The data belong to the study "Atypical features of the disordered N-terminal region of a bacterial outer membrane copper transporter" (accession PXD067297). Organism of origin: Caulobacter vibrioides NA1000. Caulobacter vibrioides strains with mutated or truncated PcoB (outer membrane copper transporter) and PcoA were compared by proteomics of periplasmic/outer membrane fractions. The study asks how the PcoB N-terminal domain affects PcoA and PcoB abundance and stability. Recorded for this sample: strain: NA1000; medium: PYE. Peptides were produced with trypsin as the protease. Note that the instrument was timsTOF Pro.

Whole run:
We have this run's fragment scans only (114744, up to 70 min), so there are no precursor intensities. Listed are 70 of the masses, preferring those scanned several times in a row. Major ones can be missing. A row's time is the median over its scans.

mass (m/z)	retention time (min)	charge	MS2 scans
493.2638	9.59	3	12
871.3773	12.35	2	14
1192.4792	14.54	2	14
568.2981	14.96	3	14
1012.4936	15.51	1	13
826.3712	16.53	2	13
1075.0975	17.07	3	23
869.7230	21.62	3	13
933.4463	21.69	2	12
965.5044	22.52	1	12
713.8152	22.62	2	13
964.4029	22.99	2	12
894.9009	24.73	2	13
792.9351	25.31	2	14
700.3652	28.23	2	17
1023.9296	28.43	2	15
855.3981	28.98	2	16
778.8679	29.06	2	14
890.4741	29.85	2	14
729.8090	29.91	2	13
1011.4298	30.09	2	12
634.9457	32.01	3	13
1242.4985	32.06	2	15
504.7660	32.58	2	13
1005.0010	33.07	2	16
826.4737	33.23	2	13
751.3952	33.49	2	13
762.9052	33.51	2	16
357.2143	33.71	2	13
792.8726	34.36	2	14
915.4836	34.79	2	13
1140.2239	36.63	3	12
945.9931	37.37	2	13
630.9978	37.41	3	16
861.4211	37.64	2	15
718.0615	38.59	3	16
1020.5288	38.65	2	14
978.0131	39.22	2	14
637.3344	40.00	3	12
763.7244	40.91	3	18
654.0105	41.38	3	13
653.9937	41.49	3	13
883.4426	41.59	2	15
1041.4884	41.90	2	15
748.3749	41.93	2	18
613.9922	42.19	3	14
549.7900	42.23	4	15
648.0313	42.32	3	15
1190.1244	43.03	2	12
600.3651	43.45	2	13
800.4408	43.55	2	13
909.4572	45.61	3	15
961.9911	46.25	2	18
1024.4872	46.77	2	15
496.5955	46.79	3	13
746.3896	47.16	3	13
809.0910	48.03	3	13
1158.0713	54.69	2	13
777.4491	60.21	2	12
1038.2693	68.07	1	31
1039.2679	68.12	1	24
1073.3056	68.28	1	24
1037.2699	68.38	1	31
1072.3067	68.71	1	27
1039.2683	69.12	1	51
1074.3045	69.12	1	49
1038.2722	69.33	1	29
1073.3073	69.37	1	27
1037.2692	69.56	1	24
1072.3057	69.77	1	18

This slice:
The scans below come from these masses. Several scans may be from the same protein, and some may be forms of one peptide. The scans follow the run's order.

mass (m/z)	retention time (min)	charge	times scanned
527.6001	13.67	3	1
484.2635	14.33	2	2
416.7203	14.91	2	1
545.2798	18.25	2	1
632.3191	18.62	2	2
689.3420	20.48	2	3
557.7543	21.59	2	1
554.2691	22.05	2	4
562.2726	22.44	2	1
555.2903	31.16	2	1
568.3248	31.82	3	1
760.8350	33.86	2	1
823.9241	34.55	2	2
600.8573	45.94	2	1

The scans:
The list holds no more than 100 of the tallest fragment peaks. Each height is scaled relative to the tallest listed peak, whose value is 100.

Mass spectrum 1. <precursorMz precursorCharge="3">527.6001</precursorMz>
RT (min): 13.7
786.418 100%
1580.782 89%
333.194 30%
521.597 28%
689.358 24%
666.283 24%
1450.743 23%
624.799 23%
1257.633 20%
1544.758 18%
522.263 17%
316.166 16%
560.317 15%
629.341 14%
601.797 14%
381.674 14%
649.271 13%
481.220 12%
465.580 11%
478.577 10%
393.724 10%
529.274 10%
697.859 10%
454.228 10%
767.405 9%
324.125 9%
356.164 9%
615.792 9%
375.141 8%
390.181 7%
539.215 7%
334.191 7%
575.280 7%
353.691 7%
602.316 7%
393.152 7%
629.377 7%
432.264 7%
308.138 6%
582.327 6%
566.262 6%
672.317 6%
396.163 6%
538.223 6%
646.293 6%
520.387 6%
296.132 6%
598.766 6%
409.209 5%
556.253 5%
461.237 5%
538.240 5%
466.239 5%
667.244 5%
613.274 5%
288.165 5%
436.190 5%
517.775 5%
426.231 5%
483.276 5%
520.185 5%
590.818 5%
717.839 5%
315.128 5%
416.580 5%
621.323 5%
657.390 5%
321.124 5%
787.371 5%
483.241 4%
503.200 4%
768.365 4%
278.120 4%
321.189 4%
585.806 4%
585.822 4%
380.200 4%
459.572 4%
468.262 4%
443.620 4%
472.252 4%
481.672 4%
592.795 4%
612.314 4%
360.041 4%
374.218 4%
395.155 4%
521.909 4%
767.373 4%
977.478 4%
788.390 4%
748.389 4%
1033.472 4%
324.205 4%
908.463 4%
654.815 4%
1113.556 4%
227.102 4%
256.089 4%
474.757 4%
Proposed sequence: EGHSAGQKPEGAVWK
Certainty: confident, 99%
Labelled peaks: 296.13 a3, 316.17 y2-NH3, 324.13 b3, 333.19 y2, 393.15 b4-H2O, 432.26 y3, 454.23 internal PEGAV, 521.60 prec-H2O^3, 539.22 b6, 560.32 y5, 566.26 b12-H2O^2, 585.82 y11^2, 615.79 b13-H2O^2, 624.80 b13^2, 629.34 y12^2, 649.27 b7-H2O, 689.36 y6, 697.86 y13^2, 717.84 b14^2, 786.42 y7, 1580.78 prec

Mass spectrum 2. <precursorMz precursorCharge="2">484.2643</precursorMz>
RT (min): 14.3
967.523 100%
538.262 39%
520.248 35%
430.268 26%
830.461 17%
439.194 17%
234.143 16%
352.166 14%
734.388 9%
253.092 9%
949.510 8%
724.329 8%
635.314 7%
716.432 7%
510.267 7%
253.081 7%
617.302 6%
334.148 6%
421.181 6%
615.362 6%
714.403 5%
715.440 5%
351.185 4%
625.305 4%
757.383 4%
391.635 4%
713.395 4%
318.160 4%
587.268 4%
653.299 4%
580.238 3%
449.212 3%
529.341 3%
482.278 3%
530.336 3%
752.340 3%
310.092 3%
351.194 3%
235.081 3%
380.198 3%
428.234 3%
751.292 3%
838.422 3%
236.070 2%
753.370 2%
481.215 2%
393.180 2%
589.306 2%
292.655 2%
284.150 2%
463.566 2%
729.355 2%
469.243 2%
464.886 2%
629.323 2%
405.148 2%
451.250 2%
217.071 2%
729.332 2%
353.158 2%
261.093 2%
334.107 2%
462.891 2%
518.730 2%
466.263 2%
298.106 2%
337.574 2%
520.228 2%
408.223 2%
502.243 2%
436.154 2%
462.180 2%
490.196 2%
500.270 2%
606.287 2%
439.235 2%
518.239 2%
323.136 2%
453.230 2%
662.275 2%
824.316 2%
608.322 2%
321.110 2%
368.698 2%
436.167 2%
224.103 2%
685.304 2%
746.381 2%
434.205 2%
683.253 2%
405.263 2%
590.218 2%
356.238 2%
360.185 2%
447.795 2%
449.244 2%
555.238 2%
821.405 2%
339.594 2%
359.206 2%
Proposed sequence: HDVSVPVSK
Certainty: confident, 99%
Labelled peaks: 234.14 y2, 235.08 b2-H2O, 253.09 b2, 318.16 b6^2, 334.15 b3-H2O, 352.17 b3, 421.18 b4-H2O, 430.27 y4, 439.19 b4, 510.27 a5, 520.25 b5-H2O, 529.34 y5, 538.26 b5, 617.30 b6-H2O, 635.31 b6, 715.44 y7, 734.39 b7, 821.41 b8, 830.46 y8, 967.52 prec

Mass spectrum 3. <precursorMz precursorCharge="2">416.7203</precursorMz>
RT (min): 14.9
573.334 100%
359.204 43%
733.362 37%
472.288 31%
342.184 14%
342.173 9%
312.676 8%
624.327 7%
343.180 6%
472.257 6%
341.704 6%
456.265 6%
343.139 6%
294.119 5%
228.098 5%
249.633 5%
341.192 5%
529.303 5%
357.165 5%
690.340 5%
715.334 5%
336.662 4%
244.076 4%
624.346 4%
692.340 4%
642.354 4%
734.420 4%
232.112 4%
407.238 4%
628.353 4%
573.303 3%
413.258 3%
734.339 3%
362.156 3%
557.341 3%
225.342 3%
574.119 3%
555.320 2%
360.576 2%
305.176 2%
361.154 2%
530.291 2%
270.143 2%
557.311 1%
Proposed sequence: VC(cam)TLPSR
Certainty: confident, 99%
Labelled peaks: 232.11 a2, 341.19 y3-H2O, 342.17 y3-NH3, 343.14 b3-H2O, 359.20 y3, 361.15 b3, 472.29 y4, 555.32 y5-H2O, 573.33 y5, 733.36 y6

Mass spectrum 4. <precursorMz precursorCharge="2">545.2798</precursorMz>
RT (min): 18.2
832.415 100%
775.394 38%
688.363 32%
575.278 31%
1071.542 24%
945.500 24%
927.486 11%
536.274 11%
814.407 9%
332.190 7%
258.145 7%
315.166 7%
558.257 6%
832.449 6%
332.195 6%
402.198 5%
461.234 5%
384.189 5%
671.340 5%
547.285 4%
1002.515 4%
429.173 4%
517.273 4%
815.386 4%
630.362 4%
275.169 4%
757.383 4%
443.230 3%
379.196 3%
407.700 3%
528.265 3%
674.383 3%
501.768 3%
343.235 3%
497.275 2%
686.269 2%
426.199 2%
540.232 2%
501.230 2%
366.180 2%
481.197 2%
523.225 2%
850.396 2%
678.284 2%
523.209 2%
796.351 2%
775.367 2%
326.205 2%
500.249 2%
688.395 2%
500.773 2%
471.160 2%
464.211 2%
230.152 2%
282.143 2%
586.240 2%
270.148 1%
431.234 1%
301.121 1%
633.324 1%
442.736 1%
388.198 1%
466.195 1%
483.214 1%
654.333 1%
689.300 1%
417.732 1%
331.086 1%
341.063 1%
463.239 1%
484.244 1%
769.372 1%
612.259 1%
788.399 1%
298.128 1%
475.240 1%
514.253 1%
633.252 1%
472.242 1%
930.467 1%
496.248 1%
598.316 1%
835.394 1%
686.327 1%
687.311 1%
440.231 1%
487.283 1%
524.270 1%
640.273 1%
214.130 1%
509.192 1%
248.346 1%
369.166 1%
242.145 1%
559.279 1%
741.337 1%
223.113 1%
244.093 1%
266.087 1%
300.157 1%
Proposed sequence: SGLGSLNEGQK
Certainty: confident, 99%
Labelled peaks: 230.15 a3, 244.09 internal NE, 258.15 b3, 275.17 y2, 315.17 b4, 332.20 y3, 379.20 y7-H2O^2, 384.19 b5-H2O, 388.20 y7^2, 402.20 b5, 429.17 internal NEGQ, 461.23 y4, 497.28 b6-H2O, 501.77 y10^2, 536.27 prec-H2O^2, 558.26 y5-NH3, 575.28 y5, 671.34 y6-NH3, 688.36 y6, 741.34 b8-NH3, 757.38 y7-H2O, 775.39 y7, 814.41 y8-H2O, 815.39 b9, 832.42 y8, 927.49 y9-H2O, 945.50 y9, 1002.52 y10

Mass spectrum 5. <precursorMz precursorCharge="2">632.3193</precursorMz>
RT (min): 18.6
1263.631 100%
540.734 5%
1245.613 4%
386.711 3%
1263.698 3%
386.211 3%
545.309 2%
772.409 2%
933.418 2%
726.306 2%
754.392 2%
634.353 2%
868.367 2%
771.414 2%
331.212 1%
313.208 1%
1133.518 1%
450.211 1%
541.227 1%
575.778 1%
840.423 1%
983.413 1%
Proposed sequence: ISYEPEVDRR
Certainty: fairly confident, 90%
Labelled peaks: 313.21 y2-H2O, 386.21 y6^2, 545.31 y4, 575.78 y9^2, 754.39 y6-NH3, 771.41 y6, 933.42 b8, 1133.52 y9-NH3, 1263.63 prec

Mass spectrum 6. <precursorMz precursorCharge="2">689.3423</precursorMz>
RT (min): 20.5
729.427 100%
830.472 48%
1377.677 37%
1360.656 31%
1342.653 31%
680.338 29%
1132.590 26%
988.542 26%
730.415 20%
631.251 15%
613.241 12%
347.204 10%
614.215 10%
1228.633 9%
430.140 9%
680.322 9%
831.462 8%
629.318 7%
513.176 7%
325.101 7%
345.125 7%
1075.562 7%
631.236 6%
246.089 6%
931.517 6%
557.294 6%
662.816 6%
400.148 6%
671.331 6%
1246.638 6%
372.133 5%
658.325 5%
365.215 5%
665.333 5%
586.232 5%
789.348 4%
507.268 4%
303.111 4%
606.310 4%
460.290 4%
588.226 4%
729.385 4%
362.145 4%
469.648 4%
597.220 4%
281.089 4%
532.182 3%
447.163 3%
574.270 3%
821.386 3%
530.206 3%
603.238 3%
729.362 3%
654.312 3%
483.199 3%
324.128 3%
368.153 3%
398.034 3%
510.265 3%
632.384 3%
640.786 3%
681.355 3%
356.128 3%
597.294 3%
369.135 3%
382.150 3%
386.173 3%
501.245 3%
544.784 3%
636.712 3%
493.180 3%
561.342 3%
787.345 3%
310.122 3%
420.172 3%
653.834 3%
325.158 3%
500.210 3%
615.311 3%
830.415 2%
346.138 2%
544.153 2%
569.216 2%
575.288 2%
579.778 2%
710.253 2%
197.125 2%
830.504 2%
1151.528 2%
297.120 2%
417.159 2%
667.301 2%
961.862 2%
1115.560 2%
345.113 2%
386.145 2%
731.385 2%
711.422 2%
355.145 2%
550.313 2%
Proposed sequence: MNGSGTTPATLTAR
Certainty: confident, 99%
Labelled peaks: 246.09 b2, 303.11 b3, 347.20 y3, 365.22 y7^2, 372.13 b4-H2O, 430.14 b5-NH3, 447.16 b5, 460.29 y4, 530.21 b6-H2O, 561.34 y5, 615.31 y13-NH3^2, 631.25 b7-H2O, 632.38 y6, 680.34 prec-H2O^2, 711.42 y7-H2O, 729.43 y7, 830.47 y8, 931.52 y9, 988.54 y10, 1075.56 y11, 1115.56 y12-NH3, 1132.59 y12, 1228.63 y13-H2O, 1246.64 y13, 1377.68 prec

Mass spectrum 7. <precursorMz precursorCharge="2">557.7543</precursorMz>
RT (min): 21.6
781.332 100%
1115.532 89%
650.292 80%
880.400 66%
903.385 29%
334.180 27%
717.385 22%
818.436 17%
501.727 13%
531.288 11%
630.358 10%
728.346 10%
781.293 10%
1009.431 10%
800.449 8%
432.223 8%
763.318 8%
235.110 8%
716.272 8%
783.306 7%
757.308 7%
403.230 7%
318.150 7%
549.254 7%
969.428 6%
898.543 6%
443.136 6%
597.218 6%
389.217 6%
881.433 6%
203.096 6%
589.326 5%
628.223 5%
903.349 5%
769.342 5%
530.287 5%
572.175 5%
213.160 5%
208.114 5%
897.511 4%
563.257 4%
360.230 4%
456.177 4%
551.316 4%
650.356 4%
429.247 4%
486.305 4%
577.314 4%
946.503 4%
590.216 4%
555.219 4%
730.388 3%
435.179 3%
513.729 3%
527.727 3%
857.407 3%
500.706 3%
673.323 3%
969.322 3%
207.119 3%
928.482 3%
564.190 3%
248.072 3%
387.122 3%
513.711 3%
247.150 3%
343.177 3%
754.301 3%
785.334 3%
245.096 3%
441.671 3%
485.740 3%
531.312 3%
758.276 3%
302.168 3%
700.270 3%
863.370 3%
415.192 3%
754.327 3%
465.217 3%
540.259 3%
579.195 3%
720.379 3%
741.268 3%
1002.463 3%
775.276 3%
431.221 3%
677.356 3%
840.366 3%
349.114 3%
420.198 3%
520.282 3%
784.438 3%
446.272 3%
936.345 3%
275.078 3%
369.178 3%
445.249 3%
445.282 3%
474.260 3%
Proposed sequence: SFVMSC(cam)NAAK
Certainty: confident, 99%
Labelled peaks: 235.11 b2, 318.15 internal VMS, 403.23 y4, 465.22 b4, 563.26 y5, 650.29 y6, 763.32 y7-H2O, 781.33 y7, 863.37 y8-NH3, 880.40 y8

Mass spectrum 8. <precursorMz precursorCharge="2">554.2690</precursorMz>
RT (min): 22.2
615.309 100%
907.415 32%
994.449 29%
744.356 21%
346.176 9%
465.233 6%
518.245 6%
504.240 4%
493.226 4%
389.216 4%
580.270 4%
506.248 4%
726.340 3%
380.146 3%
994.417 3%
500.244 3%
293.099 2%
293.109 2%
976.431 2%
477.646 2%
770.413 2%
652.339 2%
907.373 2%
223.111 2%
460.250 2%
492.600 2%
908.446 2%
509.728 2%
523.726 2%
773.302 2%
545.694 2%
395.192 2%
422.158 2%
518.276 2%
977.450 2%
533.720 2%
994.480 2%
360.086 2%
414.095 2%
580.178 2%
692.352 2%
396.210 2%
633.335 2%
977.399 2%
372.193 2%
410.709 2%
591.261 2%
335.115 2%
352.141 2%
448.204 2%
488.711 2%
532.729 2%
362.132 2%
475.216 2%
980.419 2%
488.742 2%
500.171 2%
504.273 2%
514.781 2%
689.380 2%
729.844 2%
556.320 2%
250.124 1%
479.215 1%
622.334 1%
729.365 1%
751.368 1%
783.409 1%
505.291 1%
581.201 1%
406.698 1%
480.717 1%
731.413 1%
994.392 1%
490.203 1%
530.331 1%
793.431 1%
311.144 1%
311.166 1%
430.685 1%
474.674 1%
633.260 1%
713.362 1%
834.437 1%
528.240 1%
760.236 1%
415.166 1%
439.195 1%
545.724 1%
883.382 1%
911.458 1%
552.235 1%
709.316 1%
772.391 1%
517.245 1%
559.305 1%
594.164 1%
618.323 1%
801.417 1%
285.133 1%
Proposed sequence: ISYEPEVDR
Certainty: confident, 99%
Labelled peaks: 346.18 b3-H2O, 362.13 internal SYE-H2O, 372.19 y3-NH3, 380.15 internal SYE, 389.22 y3, 465.23 a4, 475.22 b4-H2O, 493.23 b4, 500.24 y4-H2O, 615.31 y5, 726.34 y6-H2O, 744.36 y6, 907.42 y7, 976.43 y8-H2O, 994.45 y8

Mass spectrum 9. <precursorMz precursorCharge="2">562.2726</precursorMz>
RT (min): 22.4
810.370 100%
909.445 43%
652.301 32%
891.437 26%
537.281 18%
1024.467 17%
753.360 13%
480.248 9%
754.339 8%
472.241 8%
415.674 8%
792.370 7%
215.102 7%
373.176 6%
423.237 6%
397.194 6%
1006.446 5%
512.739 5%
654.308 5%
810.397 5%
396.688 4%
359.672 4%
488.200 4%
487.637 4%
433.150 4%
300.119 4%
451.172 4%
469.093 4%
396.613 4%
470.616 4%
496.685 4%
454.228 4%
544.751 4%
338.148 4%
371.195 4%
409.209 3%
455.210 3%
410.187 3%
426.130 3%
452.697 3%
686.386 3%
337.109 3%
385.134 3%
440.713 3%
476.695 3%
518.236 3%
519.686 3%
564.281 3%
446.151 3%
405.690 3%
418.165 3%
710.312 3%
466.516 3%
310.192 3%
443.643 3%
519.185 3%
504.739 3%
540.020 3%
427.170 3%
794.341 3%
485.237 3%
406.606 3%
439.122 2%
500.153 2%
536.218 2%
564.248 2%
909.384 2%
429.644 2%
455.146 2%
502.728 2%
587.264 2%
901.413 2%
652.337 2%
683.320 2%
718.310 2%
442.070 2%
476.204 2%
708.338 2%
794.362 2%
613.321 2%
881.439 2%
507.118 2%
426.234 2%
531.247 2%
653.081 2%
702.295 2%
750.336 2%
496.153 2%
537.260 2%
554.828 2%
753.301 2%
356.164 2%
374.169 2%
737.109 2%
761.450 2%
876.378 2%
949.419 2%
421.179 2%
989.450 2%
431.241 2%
Proposed sequence: VDVGTDGGFTR
Certainty: confident, 99%
Labelled peaks: 215.10 b2, 371.20 b4, 396.69 y8-H2O^2, 405.69 y8^2, 423.24 y3, 454.23 b5-H2O, 472.24 b5, 480.25 y4, 512.74 y10^2, 537.28 y5, 587.26 b6, 652.30 y6, 753.36 y7, 792.37 y8-H2O, 810.37 y8, 891.44 y9-H2O, 909.45 y9, 949.42 b10, 1006.45 y10-H2O, 1024.47 y10

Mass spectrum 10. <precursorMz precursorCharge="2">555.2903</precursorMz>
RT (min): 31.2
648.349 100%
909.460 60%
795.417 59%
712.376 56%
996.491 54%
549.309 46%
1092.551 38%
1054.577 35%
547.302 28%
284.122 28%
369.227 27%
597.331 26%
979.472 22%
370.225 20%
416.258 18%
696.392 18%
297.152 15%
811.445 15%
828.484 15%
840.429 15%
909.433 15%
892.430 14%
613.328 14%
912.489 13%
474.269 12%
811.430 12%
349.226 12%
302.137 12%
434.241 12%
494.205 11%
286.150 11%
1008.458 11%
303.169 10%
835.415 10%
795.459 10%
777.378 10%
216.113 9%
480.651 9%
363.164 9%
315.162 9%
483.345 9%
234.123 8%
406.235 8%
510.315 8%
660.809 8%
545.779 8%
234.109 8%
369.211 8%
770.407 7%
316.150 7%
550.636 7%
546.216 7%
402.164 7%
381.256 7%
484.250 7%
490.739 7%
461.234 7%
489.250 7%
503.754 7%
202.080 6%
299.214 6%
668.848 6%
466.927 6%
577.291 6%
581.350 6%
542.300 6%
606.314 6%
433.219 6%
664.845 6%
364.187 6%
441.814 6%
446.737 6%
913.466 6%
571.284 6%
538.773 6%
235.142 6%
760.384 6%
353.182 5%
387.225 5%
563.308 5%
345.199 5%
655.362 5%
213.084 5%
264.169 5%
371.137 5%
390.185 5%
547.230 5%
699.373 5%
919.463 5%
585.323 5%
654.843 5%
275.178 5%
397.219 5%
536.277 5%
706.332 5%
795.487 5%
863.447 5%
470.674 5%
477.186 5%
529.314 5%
Proposed sequence: LSNFTMIQR
Certainty: leaning, 65%
Could also be: ISNFTMIQR, doubtful, 30%
Labelled peaks, taking the likeliest candidate: 286.15 y2-NH3, 297.15 b3-H2O, 315.16 b3, 363.16 internal NFT, 416.26 y3, 494.21 internal NFTM, 547.30 y4, 648.35 y5, 795.42 y6, 892.43 y7-NH3, 909.46 y7, 979.47 y8-NH3, 996.49 y8

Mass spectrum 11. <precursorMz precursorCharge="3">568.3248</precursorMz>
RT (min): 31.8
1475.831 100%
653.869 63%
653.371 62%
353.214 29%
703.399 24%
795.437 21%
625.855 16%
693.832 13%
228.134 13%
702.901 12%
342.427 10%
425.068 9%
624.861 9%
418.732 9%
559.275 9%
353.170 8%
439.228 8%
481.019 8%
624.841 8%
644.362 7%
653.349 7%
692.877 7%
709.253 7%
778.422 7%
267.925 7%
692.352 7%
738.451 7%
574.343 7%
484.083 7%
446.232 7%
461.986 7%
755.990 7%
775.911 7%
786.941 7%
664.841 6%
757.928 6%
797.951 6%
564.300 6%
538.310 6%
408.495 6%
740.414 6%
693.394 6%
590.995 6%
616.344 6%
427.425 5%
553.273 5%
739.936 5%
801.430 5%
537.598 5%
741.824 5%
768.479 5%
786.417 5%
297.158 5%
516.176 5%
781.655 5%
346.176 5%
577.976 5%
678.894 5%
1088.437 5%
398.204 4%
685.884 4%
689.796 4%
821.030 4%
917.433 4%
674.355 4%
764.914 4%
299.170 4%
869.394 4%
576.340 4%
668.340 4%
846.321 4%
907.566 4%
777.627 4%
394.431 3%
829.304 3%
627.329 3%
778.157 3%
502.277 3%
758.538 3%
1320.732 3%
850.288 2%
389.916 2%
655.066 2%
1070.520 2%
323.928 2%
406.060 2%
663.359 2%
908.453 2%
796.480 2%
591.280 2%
Proposed sequence: INAVGTATRPIVFTSR
Certainty: fairly confident, 90%
Labelled peaks: 228.13 b2, 299.17 b3, 346.18 y3-NH3, 574.34 y10^2, 616.34 y11-NH3^2, 624.86 y11^2, 644.36 y12-H2O^2, 653.37 y12^2, 653.87 y12^2+i, 702.90 y13^2, 764.91 b15^2, 786.94 y15-NH3^2, 795.44 y15^2, 1475.83 y14

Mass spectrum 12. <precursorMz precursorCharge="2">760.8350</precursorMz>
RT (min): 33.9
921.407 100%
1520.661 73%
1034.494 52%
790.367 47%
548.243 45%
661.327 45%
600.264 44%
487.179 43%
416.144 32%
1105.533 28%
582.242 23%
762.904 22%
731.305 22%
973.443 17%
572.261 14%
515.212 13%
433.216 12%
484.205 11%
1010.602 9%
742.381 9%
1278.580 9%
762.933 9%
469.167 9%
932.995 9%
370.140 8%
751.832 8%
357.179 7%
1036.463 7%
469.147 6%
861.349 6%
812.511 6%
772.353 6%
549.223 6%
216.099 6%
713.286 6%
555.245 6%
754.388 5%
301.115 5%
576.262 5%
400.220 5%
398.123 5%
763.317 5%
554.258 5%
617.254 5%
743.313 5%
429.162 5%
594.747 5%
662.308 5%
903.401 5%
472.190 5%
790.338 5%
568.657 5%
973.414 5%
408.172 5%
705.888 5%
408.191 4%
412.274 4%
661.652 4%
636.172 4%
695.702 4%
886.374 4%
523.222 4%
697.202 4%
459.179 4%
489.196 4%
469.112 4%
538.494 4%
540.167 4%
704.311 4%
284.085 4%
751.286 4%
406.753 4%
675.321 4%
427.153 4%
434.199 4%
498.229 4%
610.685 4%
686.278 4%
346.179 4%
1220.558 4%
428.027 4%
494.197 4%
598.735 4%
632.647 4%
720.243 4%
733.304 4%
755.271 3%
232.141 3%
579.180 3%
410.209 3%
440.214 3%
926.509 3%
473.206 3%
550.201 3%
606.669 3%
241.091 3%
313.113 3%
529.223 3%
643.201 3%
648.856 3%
Proposed sequence: DGAGDALMEIDSNGR
Certainty: confident, 99%
Labelled peaks: 216.10 a3, 232.14 y2, 301.12 b4, 357.18 internal GDAL, 416.14 b5, 433.22 y4, 469.17 b6-H2O, 487.18 b6, 548.24 y5, 600.26 b7, 661.33 y6, 713.29 b8-H2O, 731.31 b8, 751.83 prec-H2O^2, 772.35 y7-H2O, 790.37 y7, 903.40 y8-H2O, 921.41 y8, 1034.49 y9, 1105.53 y10, 1220.56 y11, 1520.66 prec

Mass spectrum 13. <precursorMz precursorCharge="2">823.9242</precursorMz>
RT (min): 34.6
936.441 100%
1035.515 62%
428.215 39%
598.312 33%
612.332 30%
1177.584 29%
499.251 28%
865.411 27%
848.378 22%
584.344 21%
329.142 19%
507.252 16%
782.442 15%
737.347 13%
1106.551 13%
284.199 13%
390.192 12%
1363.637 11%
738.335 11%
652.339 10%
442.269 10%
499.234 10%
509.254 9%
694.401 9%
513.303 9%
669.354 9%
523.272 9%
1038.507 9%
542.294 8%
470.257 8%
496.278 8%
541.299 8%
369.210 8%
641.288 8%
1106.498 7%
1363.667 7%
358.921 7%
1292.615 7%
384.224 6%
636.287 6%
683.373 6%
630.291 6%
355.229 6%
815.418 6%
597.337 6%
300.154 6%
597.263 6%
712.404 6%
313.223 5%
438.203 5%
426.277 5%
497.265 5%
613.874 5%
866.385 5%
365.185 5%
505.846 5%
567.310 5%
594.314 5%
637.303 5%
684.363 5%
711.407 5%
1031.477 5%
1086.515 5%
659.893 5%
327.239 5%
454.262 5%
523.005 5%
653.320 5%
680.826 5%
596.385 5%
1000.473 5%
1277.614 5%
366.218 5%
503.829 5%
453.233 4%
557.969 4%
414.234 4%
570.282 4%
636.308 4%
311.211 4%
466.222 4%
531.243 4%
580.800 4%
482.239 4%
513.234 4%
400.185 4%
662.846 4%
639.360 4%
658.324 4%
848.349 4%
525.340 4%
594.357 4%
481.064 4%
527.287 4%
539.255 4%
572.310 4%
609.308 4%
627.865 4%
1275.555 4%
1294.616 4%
Proposed sequence: GLIADAAVAQTETQMK
Certainty: confident, 99%
Labelled peaks: 284.20 b3, 300.15 internal IAD, 327.24 a4, 355.23 b4, 442.27 a5, 470.26 b5, 507.25 y4, 509.25 y9-H2O^2, 513.30 a6, 541.30 b6, 584.34 a7, 594.31 b7-H2O, 612.33 b7, 636.31 y5, 711.41 b8, 737.35 y6, 782.44 b9, 815.42 prec-NH3^2, 848.38 y7-NH3, 865.41 y7, 936.44 y8, 1035.52 y9, 1106.55 y10, 1177.58 y11, 1292.62 y12, 1363.67 y13

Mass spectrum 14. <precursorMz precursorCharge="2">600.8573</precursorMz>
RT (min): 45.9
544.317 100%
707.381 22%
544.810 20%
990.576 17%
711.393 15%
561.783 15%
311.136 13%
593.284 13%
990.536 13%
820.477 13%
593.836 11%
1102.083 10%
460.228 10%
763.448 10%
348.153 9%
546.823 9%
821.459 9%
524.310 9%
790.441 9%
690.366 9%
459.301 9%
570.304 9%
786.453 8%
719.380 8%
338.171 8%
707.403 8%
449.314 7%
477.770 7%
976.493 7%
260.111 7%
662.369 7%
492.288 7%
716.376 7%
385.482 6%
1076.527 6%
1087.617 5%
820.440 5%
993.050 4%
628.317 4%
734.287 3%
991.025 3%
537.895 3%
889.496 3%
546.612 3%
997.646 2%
Proposed sequence: IPGLLYQLAGR
Certainty: confident, 99%
Labelled peaks: 544.32 y5, 690.37 y6-NH3, 707.38 y6, 820.48 y7, 990.58 y9, 1087.62 y10

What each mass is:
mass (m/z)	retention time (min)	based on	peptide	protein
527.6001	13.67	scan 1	EGHSAGQKPEGAVWK	FAD/FMN-containing dehydrogenase (A0A0H3CD86)
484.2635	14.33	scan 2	HDVSVPVSK	FAD/FMN-containing dehydrogenase (A0A0H3CD86)
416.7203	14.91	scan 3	VC(cam)TLPSR	Lipoprotein (A0A0H3C5B8)
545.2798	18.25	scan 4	SGLGSLNEGQK	cspA
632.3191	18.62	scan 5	ISYEPEVDRR	cspA
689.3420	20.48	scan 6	MNGSGTTPATLTAR	Lipoprotein (A0A0H3C5B8)
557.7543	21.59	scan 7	SFVMSC(cam)NAAK	Lipoprotein (A0A0H3C5B8)
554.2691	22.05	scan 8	ISYEPEVDR	cspA
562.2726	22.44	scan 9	VDVGTDGGFTR	Lipoprotein (A0A0H3C5B8)
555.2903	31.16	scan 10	LSNFTMIQR (I or L uncertain)	Lipoprotein (A0A0H3C5B8)
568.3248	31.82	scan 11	INAVGTATRPIVFTSR	Lipoprotein (A0A0H3C5B8)
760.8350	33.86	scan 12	DGAGDALMEIDSNGR	Lipoprotein (A0A0H3C5B8)
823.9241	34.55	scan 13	GLIADAAVAQTETQMK	FAD/FMN-containing dehydrogenase (A0A0H3CD86)
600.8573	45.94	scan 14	IPGLLYQLAGR	Lipoprotein (A0A0H3C5B8)

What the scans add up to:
- Scans 1, 2 and 13: 3 peptides of FAD/FMN-containing dehydrogenase (CCNA_03500, A0A0H3CD86). These scans cover residues 310-325 and 332-355 of its 469 residues.
- Scans 3, 6, 7, 9, 10, 11, 12 and 14: 8 peptides of Lipoprotein (CCNA_00169, A0A0H3C5B8). These scans cover residues 84-90, 100-121, 155-170, 320-334, 345-353 and 392-415 of its 512 residues.
- Scans 4, 5 and 8: 3 peptides of Cold shock protein CspA (cspA, A0A0H3CB60). These scans cover residues 37-57 of its 69 residues.